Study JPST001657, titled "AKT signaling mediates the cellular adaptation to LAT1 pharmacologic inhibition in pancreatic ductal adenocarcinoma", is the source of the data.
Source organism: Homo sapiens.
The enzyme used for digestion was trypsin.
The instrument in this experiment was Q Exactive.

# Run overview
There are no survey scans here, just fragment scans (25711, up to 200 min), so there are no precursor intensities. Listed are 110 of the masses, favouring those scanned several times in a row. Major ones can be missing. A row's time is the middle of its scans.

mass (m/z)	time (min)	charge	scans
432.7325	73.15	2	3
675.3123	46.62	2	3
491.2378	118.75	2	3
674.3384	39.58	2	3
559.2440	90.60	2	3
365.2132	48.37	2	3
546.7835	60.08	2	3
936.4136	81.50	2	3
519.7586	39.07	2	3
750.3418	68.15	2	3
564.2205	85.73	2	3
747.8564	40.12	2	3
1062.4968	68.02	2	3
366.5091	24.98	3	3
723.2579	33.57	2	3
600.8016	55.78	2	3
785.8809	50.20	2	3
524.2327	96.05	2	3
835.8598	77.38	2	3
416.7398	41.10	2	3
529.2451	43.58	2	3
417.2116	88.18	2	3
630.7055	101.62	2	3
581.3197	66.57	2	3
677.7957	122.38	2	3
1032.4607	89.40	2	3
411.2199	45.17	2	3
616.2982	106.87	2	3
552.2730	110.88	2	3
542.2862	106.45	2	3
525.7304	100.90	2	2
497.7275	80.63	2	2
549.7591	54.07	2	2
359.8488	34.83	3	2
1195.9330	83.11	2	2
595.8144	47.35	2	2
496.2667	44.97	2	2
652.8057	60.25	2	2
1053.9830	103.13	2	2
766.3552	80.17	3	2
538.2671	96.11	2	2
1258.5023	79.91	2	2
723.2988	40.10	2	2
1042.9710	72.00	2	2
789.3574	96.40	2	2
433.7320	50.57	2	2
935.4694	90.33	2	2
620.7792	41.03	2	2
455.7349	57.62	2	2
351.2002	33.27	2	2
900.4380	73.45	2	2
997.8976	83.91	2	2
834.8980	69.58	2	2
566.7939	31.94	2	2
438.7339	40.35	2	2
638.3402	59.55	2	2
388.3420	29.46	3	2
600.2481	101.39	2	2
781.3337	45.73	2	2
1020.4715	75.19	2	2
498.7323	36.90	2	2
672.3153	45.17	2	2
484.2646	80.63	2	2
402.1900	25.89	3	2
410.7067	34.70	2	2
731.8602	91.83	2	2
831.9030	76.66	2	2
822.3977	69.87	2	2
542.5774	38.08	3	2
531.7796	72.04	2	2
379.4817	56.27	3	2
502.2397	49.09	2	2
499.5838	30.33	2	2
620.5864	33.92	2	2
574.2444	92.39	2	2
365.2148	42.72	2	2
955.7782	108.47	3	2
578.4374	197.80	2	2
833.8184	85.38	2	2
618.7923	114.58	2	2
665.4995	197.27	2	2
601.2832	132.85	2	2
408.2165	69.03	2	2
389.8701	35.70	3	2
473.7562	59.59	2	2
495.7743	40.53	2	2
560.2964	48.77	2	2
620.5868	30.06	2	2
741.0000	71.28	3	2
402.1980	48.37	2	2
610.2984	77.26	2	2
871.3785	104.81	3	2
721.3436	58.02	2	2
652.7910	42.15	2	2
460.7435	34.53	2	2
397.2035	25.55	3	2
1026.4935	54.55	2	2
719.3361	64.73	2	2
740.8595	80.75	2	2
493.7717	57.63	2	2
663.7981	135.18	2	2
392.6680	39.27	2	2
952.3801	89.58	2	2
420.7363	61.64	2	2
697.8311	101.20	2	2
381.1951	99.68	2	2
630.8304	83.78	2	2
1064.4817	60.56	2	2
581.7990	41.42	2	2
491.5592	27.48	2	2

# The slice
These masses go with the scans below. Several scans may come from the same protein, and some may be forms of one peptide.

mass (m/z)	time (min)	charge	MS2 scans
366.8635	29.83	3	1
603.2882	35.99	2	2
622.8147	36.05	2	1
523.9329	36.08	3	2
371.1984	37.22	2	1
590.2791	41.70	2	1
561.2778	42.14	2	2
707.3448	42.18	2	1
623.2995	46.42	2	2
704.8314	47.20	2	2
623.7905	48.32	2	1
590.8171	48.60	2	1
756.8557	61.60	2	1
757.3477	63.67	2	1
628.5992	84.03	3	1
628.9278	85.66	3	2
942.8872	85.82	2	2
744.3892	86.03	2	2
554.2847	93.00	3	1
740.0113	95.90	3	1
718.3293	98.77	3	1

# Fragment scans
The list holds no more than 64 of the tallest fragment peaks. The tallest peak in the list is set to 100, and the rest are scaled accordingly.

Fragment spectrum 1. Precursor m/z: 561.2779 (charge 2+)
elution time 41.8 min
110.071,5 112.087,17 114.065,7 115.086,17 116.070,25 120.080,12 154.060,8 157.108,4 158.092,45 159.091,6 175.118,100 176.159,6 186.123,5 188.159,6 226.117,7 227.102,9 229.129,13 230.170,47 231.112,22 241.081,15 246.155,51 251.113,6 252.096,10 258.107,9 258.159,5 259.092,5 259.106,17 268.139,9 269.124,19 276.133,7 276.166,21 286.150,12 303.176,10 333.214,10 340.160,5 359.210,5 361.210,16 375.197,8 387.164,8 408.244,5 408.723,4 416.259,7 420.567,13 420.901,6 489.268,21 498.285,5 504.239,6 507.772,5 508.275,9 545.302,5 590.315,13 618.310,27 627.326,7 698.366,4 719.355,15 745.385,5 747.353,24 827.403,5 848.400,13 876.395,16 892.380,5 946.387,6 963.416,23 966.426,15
Candidate: (tmt)-MQEEEAR, 99%
Annotated peaks:
112.09,imm. R-17
157.11,y1-18
158.09,y1-17
175.12,y1
229.13,y2-17
230.17,tag ion
241.08,internal EE-18
246.16,y2
258.11,internal QE
259.09,internal EE
333.21,a1
361.21,b1
375.20,y3
489.27,b2
504.24,y4
590.32,a3
618.31,b3
719.36,a4
747.35,b4
848.40,a5
876.40,b5

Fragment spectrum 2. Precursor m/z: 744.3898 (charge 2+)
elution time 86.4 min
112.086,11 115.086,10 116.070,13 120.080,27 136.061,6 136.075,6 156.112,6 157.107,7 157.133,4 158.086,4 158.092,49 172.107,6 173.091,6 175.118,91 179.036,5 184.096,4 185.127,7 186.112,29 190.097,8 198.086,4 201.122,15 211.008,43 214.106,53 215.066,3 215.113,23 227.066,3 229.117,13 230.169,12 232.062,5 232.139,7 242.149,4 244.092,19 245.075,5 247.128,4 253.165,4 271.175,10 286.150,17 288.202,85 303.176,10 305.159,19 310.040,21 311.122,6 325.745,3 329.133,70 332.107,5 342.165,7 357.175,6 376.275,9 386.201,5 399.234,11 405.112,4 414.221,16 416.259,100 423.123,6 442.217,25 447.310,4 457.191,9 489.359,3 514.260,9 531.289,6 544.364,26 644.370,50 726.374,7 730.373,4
Candidate: no confident match

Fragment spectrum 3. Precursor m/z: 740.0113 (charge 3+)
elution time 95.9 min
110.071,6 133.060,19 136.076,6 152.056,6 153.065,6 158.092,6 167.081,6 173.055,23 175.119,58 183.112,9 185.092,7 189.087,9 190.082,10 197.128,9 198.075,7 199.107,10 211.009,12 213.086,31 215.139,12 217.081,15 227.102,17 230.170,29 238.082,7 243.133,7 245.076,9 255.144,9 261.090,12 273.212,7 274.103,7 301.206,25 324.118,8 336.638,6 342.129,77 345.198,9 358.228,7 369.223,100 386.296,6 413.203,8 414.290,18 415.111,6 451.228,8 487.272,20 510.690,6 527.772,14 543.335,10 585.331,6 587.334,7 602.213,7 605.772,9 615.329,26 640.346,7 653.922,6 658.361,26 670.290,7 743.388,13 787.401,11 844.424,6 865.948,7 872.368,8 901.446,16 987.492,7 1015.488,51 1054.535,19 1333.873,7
Candidate: (tmt)-AIEDEGGNPDEIEITSEGN, 99%
Annotated peaks:
133.06,y1
173.06,y2-17
190.08,y2
230.17,tag ion
273.21,a1
274.10,internal SEG
301.21,b1
324.12,internal PDE-18
342.13,internal PDE
386.30,a2
414.29,b2
543.34,b3
640.35,b4-18
658.36,b4
787.40,b5
844.42,b6
901.45,b7
987.49,a8
1015.49,b8

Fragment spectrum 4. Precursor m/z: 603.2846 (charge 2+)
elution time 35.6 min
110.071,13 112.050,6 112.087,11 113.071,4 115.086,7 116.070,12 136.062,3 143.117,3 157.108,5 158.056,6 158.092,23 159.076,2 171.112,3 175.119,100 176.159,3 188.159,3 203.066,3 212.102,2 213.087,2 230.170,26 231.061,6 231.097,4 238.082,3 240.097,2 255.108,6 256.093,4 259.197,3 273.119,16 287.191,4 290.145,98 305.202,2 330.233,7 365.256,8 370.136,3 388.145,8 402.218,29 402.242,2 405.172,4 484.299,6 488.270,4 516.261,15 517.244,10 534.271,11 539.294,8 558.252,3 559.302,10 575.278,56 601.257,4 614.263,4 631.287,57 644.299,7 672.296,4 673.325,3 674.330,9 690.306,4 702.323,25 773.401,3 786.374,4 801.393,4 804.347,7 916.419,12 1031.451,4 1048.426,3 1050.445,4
Candidate: (tmt)-GDNN(deam)AVDDR, 99%
Annotated peaks:
112.09,imm. R-17
143.12,internal AV-28
157.11,y1-18
158.09,y1-17
171.11,internal AV
175.12,y1
203.07,internal DD-28
230.17,tag ion
231.06,internal DD
259.20,a1
273.12,y2-17
287.19,b1
290.15,y2
388.15,y3-17
402.22,b2
405.17,y3
488.27,a3
516.26,b3
558.25,y5-17
575.28,y5
614.26,b4-17
631.29,b4
672.30,y6-18
674.33,a5
690.31,y6
702.32,b5
773.40,a6
801.39,b6
804.35,y7
916.42,b7
1031.45,b8

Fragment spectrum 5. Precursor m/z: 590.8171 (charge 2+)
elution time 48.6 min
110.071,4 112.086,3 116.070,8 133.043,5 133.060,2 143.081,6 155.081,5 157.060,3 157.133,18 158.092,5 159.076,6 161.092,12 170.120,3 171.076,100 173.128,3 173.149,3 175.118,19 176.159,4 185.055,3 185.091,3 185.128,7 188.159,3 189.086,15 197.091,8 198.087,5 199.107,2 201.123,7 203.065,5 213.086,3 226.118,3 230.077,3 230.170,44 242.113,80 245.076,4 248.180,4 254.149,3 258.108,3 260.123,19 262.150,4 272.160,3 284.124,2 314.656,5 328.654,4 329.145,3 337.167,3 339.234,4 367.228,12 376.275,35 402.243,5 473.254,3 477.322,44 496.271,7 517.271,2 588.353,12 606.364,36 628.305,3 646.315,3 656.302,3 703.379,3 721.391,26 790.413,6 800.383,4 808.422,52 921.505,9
Candidate: TSALSDETK(tmt), 99%
Annotated peaks:
157.13,internal AL-28
159.08,internal SA
161.09,a2
171.08,b2-18
173.13,internal LS-28
185.06,internal SD-18
185.13,internal AL
189.09,b2
201.12,internal LS
203.07,internal SD
230.17,tag ion
242.11,b3-18
245.08,internal DE
254.15,internal SAL-18
260.12,b3
272.16,internal SAL
376.28,y1
477.32,y2
588.35,y3-18
606.36,y3
703.38,y4-18
721.39,y4
790.41,y5-18
808.42,y5
921.51,y6

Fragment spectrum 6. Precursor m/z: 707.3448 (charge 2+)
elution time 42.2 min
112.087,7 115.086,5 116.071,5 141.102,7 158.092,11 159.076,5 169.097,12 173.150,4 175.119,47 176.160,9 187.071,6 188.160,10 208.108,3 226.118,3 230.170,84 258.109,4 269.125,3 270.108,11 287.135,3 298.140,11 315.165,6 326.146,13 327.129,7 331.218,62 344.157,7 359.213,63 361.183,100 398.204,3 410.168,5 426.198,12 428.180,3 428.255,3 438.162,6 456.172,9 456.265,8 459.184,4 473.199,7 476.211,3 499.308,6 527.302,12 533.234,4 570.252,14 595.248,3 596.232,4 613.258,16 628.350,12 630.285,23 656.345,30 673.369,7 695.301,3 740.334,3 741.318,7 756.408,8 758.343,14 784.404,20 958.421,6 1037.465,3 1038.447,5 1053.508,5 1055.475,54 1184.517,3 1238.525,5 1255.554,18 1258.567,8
Candidate: (tmt)-EPAEQPGDGER, 99%
Annotated peaks:
112.09,imm. R-17
141.10,internal PA-28
158.09,y1-17
159.08,internal GE-28
169.10,internal PA
175.12,y1
187.07,internal GE
226.12,internal QP
230.17,tag ion
258.11,internal EQ
270.11,internal PGD
287.14,y2-17
298.14,internal PAE
327.13,internal PGDG
331.22,a1
344.16,y3-17
359.21,b1
361.18,y3
426.20,internal PAEQ
456.17,internal PGDGE
456.27,b2
459.18,y4-17
476.21,y4
499.31,a3
527.30,b3
533.23,y5
613.26,y6-17
628.35,a4
630.29,y6
656.35,b4
740.33,y7-18
741.32,y7-17
756.41,a5
758.34,y7
784.40,b5
958.42,y9
1037.47,y10-18
1038.45,y10-17
1053.51,b8
1055.48,y10

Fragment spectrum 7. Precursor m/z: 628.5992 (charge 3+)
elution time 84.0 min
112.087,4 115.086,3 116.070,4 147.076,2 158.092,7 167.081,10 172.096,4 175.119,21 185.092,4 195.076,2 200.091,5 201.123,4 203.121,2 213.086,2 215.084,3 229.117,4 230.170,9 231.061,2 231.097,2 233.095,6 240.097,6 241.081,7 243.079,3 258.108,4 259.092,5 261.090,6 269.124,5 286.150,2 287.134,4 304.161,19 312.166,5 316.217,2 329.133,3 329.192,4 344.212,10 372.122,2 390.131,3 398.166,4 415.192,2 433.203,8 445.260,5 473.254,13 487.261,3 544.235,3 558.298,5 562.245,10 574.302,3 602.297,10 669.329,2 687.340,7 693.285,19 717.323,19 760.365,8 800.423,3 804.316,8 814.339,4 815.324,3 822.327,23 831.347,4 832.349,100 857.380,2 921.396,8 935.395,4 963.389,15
Candidate: (tmt)-NEEDDMVEMEEER, 99%
Annotated peaks:
112.09,imm. R-17
158.09,y1-17
175.12,y1
201.12,internal VE-28
229.12,internal VE
230.17,tag ion
231.06,internal DD
231.10,internal EE-28
233.10,internal EM-28
241.08,internal EE-18
243.08,internal EM-18
259.09,internal EE
261.09,internal EM
286.15,y2-18
287.13,y2-17
304.16,y2
316.22,a1
344.21,b1
372.12,internal EME-18
390.13,internal EME
415.19,y3-18
433.20,y3
445.26,a2
473.25,b2
544.24,y4-18
562.25,y4
574.30,a3
602.30,b3
693.29,y5
717.32,b4
804.32,y6-18
814.34,b5-18
815.32,b5-17
822.33,y6
832.35,b5
921.40,y7
935.40,a6
963.39,b6

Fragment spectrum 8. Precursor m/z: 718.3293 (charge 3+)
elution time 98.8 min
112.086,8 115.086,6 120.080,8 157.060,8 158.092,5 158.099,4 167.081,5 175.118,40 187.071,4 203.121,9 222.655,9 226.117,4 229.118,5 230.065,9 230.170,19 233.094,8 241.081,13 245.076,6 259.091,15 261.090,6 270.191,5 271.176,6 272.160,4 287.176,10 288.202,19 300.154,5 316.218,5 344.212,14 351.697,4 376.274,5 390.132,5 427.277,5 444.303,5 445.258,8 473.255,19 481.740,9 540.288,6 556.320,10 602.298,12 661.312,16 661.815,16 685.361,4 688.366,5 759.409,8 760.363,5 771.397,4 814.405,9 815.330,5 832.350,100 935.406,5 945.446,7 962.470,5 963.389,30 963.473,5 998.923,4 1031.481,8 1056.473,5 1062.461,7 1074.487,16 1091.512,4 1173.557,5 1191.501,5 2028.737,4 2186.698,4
Against scan 7, the neutral mass is about 269.19 Da heavier. The peaks in common include scan 7's b1, b2, b3, b5, b6 and y1. Shifted by that mass: that scan's y5 to 962.47 (y7 here), y6 to 1091.51 (y8 here).
Candidate: (tmt)-NEEDDMVEMEEERLR, 99%
Annotated peaks:
112.09,imm. R-17
158.09,y1-17
175.12,y1
222.66,y3^2
229.12,internal VE
230.17,tag ion
233.09,internal EM-28
241.08,internal EE-18
245.08,internal ED
259.09,internal EE
261.09,internal EM
270.19,y2-18
271.18,y2-17
287.18,y4^2
288.20,y2
316.22,a1
344.21,b1
351.70,y5^2
390.13,internal EME
427.28,y3-17
444.30,y3
445.26,a2
473.26,b2
481.74,y7^2
556.32,y4-17
602.30,b3
661.31,y10^2
661.82,y10^2 M+1
685.36,y5-17
814.41,y6-17
815.33,b5-17
832.35,b5
945.45,y7-17
962.47,y7
963.39,b6
963.47,y7 M+1
1062.46,b7
1074.49,y8-17
1091.51,y8
1173.56,y9-17
1191.50,b8

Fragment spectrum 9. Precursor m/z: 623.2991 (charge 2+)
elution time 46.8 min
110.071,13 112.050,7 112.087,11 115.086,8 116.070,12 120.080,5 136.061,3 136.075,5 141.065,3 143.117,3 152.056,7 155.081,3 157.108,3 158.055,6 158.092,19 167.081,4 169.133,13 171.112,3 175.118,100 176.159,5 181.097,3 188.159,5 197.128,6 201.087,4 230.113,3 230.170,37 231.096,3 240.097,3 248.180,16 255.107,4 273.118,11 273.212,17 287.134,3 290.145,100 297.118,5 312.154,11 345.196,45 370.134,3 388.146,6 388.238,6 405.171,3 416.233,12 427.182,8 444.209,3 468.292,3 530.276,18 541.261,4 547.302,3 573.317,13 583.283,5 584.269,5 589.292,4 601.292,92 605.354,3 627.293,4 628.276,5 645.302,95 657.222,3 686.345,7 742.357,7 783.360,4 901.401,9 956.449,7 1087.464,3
Candidate: (tmt)-DANDPVDDR, 99%
Annotated peaks:
112.09,imm. R-17
157.11,y1-18
158.09,y1-17
169.13,internal PV-28
175.12,y1
197.13,internal PV
230.17,tag ion
273.12,y2-17
290.15,y2
312.15,internal DPV
345.20,b1
388.15,y3-17
388.24,a2
405.17,y3
416.23,b2
427.18,internal DPVD
530.28,b3
583.28,y5-18
584.27,y5-17
601.29,y5
627.29,b4-18
628.28,b4-17
645.30,b4
742.36,b5
901.40,y8
956.45,b7

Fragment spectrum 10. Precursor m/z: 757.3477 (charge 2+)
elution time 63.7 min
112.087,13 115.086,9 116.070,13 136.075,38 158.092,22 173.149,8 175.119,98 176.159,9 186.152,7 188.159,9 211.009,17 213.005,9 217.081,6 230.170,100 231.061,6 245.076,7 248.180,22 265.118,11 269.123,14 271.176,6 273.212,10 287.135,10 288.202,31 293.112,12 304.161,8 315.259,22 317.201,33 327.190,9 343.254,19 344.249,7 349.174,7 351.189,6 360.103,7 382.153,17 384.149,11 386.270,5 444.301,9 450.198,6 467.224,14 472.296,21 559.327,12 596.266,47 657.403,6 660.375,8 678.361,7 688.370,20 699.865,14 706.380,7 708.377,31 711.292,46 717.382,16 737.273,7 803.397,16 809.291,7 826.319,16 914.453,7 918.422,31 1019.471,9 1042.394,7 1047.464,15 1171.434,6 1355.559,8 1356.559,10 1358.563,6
Candidate: (tmt)-LESEN(deam)DEYER, 99%
Annotated peaks:
112.09,imm. R-17
136.08,imm. Y
158.09,y1-17
175.12,y1
217.08,internal ES
230.17,tag ion
231.06,internal N(deam)D
245.08,internal EN(deam)
265.12,internal EY-28
287.14,y2-17
293.11,internal EY
304.16,y2
315.26,a1
343.25,b1
360.10,internal EN(deam)D
444.30,a2
450.20,y3-17
467.22,y3
472.30,b2
559.33,b3
596.27,y4
660.38,a4
688.37,b4
711.29,y5
803.40,b5
809.29,y6-17
826.32,y6
918.42,b6
1019.47,a7
1042.39,y8
1047.46,b7
1171.43,y9

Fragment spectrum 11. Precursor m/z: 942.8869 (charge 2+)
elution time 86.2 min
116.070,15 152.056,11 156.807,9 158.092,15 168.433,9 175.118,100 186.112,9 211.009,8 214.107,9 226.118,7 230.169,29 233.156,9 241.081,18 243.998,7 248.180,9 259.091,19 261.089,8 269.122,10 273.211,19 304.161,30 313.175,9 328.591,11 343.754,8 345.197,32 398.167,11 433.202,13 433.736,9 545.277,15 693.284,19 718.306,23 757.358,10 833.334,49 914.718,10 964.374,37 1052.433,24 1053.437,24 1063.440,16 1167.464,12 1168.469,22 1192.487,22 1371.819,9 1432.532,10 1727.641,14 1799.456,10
Relative to scan 7, the neutral mass is about 0.98 Da heavier. Shared peaks include that scan's y1, y2, y3 and y5. Shifted by that mass: scan 7's b1 to 345.20, b4 to 718.31, b5 to 833.33, b6 to 964.37.
Candidate: (tmt)-N(deam)EEDDMVEMEEER, 99%
Annotated peaks:
158.09,y1-17
175.12,y1
230.17,tag ion
241.08,internal EE-18
259.09,internal EE
261.09,internal EM
304.16,y2
345.20,b1
433.20,y3
693.28,y5
718.31,b4
833.33,b5
964.37,b6
1052.43,y8
1053.44,y8 M+1
1063.44,b7
1167.46,y9
1192.49,b8

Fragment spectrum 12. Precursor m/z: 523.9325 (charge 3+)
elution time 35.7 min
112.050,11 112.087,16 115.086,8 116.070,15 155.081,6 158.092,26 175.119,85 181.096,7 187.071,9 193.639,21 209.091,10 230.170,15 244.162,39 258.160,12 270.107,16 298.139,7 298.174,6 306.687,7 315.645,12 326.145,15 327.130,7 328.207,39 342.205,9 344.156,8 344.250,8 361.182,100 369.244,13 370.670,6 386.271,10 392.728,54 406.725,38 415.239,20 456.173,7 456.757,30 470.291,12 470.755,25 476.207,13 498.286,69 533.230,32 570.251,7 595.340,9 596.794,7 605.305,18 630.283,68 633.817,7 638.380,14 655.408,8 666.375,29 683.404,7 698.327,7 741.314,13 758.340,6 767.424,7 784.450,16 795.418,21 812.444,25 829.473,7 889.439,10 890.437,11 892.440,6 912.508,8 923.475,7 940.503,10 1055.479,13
Against scan 6, this peptide measures about 156.10 Da heavier. Recurring here: scan 6's y1, y3, y4, y5, y6, y7 and y10. Moved by the same mass: that scan's b3 to 683.40 (b4 here), b4 to 812.44 (b5 here), b5 to 940.50 (b6 here).
Candidate: (tmt)-REPAEQPGDGER, 99%
Annotated peaks:
112.09,imm. R-17
155.08,internal PG
158.09,y1-17
175.12,y1
181.10,y3^2
187.07,internal GE
193.64,b1^2
230.17,tag ion
258.16,b2^2
270.11,internal PGD
298.14,internal EPA
298.17,b3-17^2
306.69,b3^2
315.65,y6^2
327.13,internal PGDG
342.21,b4^2
344.16,y3-17
361.18,y3
370.67,y7-18^2
386.27,b1
406.73,b5^2
456.17,internal PGDGE
470.76,b6^2
476.21,y4
498.29,b2-17
533.23,y5
595.34,b3-17
596.79,b9-17^2
605.31,b9^2
630.28,y6
633.82,b10^2
655.41,a4
666.38,b4-17
683.40,b4
741.31,y7-17
758.34,y7
784.45,a5
795.42,b5-17
812.44,b5
912.51,a6
923.48,b6-17
940.50,b6
1055.48,y10

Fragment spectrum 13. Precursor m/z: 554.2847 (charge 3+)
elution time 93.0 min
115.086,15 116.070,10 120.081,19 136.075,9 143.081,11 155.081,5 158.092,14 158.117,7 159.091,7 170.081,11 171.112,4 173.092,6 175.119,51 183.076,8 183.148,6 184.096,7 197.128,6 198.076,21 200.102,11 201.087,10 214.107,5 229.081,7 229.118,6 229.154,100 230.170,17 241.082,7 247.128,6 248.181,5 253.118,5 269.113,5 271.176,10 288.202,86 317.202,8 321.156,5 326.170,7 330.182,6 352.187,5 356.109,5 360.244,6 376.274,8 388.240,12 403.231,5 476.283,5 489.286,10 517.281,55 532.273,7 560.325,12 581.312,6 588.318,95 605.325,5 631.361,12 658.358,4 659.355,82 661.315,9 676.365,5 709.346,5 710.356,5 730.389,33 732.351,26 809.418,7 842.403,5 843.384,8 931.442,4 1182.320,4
Candidate: (tmt)-SAEAAAAQAEEDLR, 99%
Annotated peaks:
115.09,internal AA-28
143.08,internal AA
158.09,y1-17
173.09,internal AE-28
175.12,y1
183.08,internal AE-18
200.10,internal AQ
201.09,internal AE
229.12,internal DL
230.17,tag ion
271.18,y2-17
288.20,y2
317.20,b1
360.24,a2
388.24,b2
403.23,y3
489.29,a3
517.28,b3
532.27,y4
560.33,a4
588.32,b4
631.36,a5
659.36,b5
661.32,y5
730.39,b6
732.35,y6
842.40,y7-18
843.38,y7-17
931.44,y8

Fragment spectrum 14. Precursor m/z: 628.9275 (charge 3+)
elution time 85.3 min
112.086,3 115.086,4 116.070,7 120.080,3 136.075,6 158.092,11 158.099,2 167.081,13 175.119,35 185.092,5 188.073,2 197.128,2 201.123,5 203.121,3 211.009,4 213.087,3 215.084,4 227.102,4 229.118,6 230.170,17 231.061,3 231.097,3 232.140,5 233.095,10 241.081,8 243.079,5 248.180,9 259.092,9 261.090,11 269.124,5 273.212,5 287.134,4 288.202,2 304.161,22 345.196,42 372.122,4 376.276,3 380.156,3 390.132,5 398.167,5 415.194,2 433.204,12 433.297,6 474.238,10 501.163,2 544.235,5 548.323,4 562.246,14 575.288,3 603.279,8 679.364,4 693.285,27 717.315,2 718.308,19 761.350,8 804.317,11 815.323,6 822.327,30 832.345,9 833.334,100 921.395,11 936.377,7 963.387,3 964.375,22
The same neutral mass as scan 11, in a different charge state. Shared peaks include that scan's b1, b4, b5, b6, y1, y2, y3 and y5.
Candidate: (tmt)-N(deam)EEDDMVEMEEER, 99%
Annotated peaks:
112.09,imm. R-17
158.09,y1-17
175.12,y1
201.12,internal VE-28
229.12,internal VE
230.17,tag ion
231.06,internal DD
231.10,internal EE-28
233.10,internal EM-28
241.08,internal EE-18
243.08,internal EM-18
259.09,internal EE
261.09,internal EM
287.13,y2-17
304.16,y2
345.20,b1
372.12,internal EME-18
390.13,internal EME
415.19,y3-18
433.20,y3
474.24,b2
544.24,y4-18
562.25,y4
575.29,a3
603.28,b3
693.29,y5
718.31,b4
804.32,y6-18
815.32,b5-18
822.33,y6
833.33,b5
921.40,y7
936.38,a6
964.38,b6

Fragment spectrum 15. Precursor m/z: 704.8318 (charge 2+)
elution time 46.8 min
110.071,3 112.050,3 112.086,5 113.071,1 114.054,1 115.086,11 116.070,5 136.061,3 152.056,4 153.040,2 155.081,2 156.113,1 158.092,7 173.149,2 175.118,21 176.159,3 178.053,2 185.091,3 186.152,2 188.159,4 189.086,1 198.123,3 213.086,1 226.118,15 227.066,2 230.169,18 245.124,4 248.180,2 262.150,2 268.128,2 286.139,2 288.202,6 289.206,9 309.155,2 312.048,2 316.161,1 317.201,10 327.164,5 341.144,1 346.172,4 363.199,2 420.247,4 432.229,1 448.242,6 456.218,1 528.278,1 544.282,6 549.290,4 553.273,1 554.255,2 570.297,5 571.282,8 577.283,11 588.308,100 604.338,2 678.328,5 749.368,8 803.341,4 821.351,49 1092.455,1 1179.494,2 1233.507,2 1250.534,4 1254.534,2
Candidate: (tmt)-SMEEDPQTSR, 99%
Annotated peaks:
112.09,imm. R-17
158.09,y1-17
175.12,y1
185.09,internal DP-28
189.09,internal TS
198.12,internal PQ-28
213.09,internal DP
226.12,internal PQ
230.17,tag ion
245.12,y2-17
262.15,y2
289.21,a1
309.16,internal PQT-18
317.20,b1
327.16,internal PQT
341.14,internal DPQ
346.17,y3-17
363.20,y3
420.25,a2
448.24,b2
549.29,a3
570.30,y5-18
571.28,y5-17
577.28,b3
588.31,y5
803.34,b5-18
821.35,b5
1092.46,y9

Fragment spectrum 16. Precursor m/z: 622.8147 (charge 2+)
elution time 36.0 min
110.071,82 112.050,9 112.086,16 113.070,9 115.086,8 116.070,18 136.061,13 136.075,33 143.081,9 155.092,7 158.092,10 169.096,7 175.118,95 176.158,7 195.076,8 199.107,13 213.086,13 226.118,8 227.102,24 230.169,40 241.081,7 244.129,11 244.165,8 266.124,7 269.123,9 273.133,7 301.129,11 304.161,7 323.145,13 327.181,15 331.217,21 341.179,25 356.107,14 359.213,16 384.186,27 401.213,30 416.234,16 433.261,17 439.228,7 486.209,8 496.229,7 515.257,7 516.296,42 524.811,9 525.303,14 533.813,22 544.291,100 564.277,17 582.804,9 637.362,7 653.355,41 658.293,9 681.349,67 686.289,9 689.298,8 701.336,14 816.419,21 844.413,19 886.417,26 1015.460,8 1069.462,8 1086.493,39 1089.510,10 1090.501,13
Candidate: (tmt)-EGQHYPER, 99%
Annotated peaks:
110.07,imm. H
112.09,imm. R-17
136.08,imm. Y
158.09,y1-17
175.12,y1
199.11,internal PE-28
227.10,internal PE
230.17,tag ion
266.12,internal QH
273.13,internal HY-28
301.13,internal HY
304.16,y2
323.15,internal GQH
331.22,a1
341.18,b4^2
359.21,b1
384.19,y3-17
401.21,y3
416.23,b2
486.21,internal GQHY
516.30,a3
544.29,b3
564.28,y4
653.36,a4
681.35,b4
701.34,y5
816.42,a5
844.41,b5
886.42,y7

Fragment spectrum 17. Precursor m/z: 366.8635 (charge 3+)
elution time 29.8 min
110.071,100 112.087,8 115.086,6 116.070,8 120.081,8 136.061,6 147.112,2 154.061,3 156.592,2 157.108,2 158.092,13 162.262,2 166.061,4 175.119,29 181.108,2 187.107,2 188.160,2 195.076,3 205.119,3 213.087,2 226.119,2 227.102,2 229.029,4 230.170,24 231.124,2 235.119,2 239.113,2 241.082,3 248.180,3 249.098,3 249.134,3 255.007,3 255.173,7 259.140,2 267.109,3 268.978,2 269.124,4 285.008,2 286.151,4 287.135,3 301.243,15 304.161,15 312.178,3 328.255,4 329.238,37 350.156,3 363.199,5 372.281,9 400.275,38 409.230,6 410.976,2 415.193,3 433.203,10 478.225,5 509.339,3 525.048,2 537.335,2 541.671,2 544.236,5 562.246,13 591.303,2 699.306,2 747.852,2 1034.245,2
Candidate: (tmt)-VAHEEER, 99%
Annotated peaks:
110.07,imm. H
112.09,imm. R-17
157.11,y1-18
158.09,y1-17
175.12,y1
230.17,tag ion
239.11,internal HE-28
249.10,internal HE-18
267.11,internal HE
286.15,y2-18
287.14,y2-17
301.24,a1
304.16,y2
329.24,b1
350.16,y5^2
372.28,a2
400.28,b2
415.19,y3-18
433.20,y3
509.34,a3
537.34,b3
544.24,y4-18
562.25,y4
699.31,y5

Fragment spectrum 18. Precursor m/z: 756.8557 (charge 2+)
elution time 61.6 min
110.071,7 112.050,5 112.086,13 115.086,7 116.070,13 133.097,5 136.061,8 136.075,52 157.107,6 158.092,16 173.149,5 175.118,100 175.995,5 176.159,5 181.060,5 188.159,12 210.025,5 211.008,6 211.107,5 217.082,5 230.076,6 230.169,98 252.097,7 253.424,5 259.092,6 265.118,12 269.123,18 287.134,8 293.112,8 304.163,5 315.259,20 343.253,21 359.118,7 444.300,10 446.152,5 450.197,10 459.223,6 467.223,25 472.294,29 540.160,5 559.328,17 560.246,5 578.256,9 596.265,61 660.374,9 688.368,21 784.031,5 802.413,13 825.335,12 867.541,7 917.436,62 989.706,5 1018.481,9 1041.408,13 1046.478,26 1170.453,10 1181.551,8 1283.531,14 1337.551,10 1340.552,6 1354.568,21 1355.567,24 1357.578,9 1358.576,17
Against scan 10, the neutral mass is about 0.98 Da lighter. The peaks in common include that scan's b1, b2, b3, b4, y1, y2, y3 and y4. Shifted by that mass: scan 10's b5 to 802.41, b6 to 917.44, b7 to 1046.48, y6 to 825.34, y8 to 1041.41.
Candidate: (tmt)-LESENDEYER, 99%
Annotated peaks:
112.09,imm. R-17
136.08,imm. Y
157.11,y1-18
158.09,y1-17
175.12,y1
217.08,internal ES
230.08,internal ND
230.17,tag ion
265.12,internal EY-28
287.13,y2-17
293.11,internal EY
304.16,y2
315.26,a1
343.25,b1
359.12,internal END
444.30,a2
446.15,internal SEND
450.20,y3-17
467.22,y3
472.29,b2
559.33,b3
578.26,y4-18
596.27,y4
660.37,a4
688.37,b4
802.41,b5
825.34,y6
917.44,b6
1018.48,a7
1041.41,y8
1046.48,b7
1170.45,y9

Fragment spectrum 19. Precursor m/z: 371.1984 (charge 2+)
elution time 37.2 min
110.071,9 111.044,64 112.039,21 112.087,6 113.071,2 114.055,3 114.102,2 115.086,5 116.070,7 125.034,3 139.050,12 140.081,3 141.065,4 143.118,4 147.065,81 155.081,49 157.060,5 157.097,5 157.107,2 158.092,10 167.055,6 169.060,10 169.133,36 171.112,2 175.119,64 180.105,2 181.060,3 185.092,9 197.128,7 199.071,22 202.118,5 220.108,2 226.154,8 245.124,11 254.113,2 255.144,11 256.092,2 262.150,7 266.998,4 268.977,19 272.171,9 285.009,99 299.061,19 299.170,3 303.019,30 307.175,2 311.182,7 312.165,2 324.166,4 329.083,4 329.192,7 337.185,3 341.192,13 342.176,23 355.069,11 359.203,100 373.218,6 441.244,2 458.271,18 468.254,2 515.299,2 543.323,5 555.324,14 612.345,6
Candidate: (ac)-SGPVPSR, 98%
Annotated peaks:
112.09,imm. R-17
157.11,y1-18
158.09,y1-17
169.06,b2-18
175.12,y1
245.12,y2-17
262.15,y2
341.19,y3-18
342.18,y3-17
359.20,y3
441.24,y4-17
458.27,y4
555.32,y5
612.35,y6

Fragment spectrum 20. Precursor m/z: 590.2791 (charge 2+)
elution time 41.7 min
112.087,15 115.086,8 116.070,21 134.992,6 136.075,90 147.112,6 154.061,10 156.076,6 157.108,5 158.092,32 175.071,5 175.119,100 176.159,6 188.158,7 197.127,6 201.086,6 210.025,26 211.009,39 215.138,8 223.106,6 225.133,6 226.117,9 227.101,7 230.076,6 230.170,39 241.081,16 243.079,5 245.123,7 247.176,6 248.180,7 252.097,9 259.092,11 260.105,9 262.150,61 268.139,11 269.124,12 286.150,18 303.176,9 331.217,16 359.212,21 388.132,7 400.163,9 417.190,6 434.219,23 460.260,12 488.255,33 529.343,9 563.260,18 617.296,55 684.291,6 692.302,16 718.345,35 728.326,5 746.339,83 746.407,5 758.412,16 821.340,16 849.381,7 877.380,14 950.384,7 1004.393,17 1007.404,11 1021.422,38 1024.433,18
Candidate: (tmt)-EEEEMQR, 99%
Annotated peaks:
112.09,imm. R-17
157.11,y1-18
158.09,y1-17
175.12,y1
230.17,tag ion
241.08,internal EE-18
259.09,internal EE
260.11,internal MQ
286.15,y2-17
303.18,y2
331.22,a1
359.21,b1
388.13,internal EEE
417.19,y3-17
434.22,y3
460.26,a2
488.26,b2
563.26,y4
617.30,b3
692.30,y5
718.35,a4
728.33,b4-18
746.34,b4
821.34,y6
849.38,a5
877.38,b5

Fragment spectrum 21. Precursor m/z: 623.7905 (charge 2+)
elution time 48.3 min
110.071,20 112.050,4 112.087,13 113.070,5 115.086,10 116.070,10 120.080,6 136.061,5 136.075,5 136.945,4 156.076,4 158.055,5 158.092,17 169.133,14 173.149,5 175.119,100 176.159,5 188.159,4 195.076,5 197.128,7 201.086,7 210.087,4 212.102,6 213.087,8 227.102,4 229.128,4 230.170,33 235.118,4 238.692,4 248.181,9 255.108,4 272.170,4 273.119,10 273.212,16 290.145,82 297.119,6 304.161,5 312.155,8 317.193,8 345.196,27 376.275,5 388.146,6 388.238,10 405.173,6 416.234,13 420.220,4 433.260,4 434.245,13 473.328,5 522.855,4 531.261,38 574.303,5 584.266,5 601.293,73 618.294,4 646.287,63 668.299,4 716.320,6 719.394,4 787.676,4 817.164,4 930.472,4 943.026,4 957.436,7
Against scan 9, the neutral mass is about 0.98 Da heavier. Recurring here: scan 9's b1, b2, y1, y2, y3 and y5. Shifted by that mass: that scan's b3 to 531.26, b4 to 646.29, b7 to 957.44.
Candidate: (tmt)-DAN(deam)DPVDDR, 99%
Annotated peaks:
112.09,imm. R-17
158.09,y1-17
169.13,internal PV-28
175.12,y1
197.13,internal PV
213.09,internal DP
230.17,tag ion
273.12,y2-17
290.15,y2
312.16,internal DPV
345.20,b1
388.15,y3-17
388.24,a2
405.17,y3
416.23,b2
531.26,b3
584.27,y5-17
601.29,y5
618.29,a4
646.29,b4
716.32,y6
957.44,b7

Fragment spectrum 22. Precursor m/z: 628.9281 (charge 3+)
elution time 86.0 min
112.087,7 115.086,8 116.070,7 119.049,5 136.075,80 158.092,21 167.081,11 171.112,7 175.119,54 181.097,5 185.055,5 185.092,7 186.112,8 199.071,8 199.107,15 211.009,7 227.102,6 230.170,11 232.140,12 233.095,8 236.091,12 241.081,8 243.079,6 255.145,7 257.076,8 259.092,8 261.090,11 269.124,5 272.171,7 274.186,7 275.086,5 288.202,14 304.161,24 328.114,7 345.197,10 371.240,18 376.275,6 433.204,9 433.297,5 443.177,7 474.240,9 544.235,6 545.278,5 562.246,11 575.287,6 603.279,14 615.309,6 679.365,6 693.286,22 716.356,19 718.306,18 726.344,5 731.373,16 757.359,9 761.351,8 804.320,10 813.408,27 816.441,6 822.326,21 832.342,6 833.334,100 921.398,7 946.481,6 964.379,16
Same precursor as scan 14. Shared peaks include scan 14's b6, y1, y2, y3, y4, y5, y6 and y7.
Candidate: (tmt)-N(deam)EEDDMVEMEEER, 99%
Annotated peaks:
112.09,imm. R-17
158.09,y1-17
175.12,y1
230.17,tag ion
233.10,internal EM-28
241.08,internal EE-18
243.08,internal EM-18
259.09,internal EE
261.09,internal EM
304.16,y2
345.20,b1
433.20,y3
474.24,b2
544.24,y4-18
562.25,y4
575.29,a3
603.28,b3
693.29,y5
718.31,b4
804.32,y6-18
822.33,y6
833.33,b5
921.40,y7
964.38,b6

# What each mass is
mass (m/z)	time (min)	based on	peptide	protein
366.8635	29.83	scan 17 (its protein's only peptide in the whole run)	(tmt)-VAHEEER	NES (rests on one peptide)
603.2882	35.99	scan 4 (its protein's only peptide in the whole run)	(tmt)-GDNN(deam)AVDDR	SEC11A (or a close relative) (rests on one peptide)
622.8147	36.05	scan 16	(tmt)-EGQHYPER	SAFB
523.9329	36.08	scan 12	(tmt)-REPAEQPGDGER	SAFB (or a close relative)
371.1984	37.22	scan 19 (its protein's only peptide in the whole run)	(ac)-SGPVPSR	CSNK2A1 (or a close relative) (rests on one peptide)
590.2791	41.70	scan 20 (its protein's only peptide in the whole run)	(tmt)-EEEEMQR	SPTY2D1 (rests on one peptide)
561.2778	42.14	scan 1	(tmt)-MQEEEAR	SCRIB
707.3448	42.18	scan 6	(tmt)-EPAEQPGDGER	SAFB (or a close relative)
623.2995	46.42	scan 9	(tmt)-DANDPVDDR	PRPF6
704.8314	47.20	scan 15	(tmt)-SMEEDPQTSR	PRKDC
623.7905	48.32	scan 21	(tmt)-DAN(deam)DPVDDR	PRPF6
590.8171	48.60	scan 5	TSALSDETK(tmt)	PRKDC
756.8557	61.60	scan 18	(tmt)-LESENDEYER	PRPF6
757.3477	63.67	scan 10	(tmt)-LESEN(deam)DEYER	PRPF6
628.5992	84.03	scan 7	(tmt)-NEEDDMVEMEEER	NUCB2
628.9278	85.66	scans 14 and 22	(tmt)-N(deam)EEDDMVEMEEER	NUCB2
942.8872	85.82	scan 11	(tmt)-N(deam)EEDDMVEMEEER	NUCB2
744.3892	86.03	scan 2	unknown	-
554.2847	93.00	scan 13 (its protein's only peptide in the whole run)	(tmt)-SAEAAAAQAEEDLR	TOR4A (rests on one peptide)
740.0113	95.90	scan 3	(tmt)-AIEDEGGNPDEIEITSEGN	SAFB
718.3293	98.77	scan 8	(tmt)-NEEDDMVEMEEERLR	NUCB2

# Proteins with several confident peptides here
- Scans 3, 6, 12 and 16: 4 peptides of Scaffold attachment factor B1 (SAFB, Q15424). These scans cover residues 64-82, 295-306 and 776-783 of its 915 residues. 2 of the peptides could also come from a close relative.
- Scans 5 and 15: 2 peptides of DNA-dependent protein kinase catalytic subunit (PRKDC, P78527). These scans cover residues 237-246 and 802-810 of its 4128 residues.
- Scans 7, 8, 11, 14 and 22: 2 peptides of Nucleobindin-2 (NUCB2, P80303). These scans cover residues 282-296 of its 420 residues.
- Scans 9, 10, 18 and 21: 2 peptides of Pre-mRNA-processing factor 6 (PRPF6, O94906). These scans cover residues 39-47 and 651-660 of its 941 residues.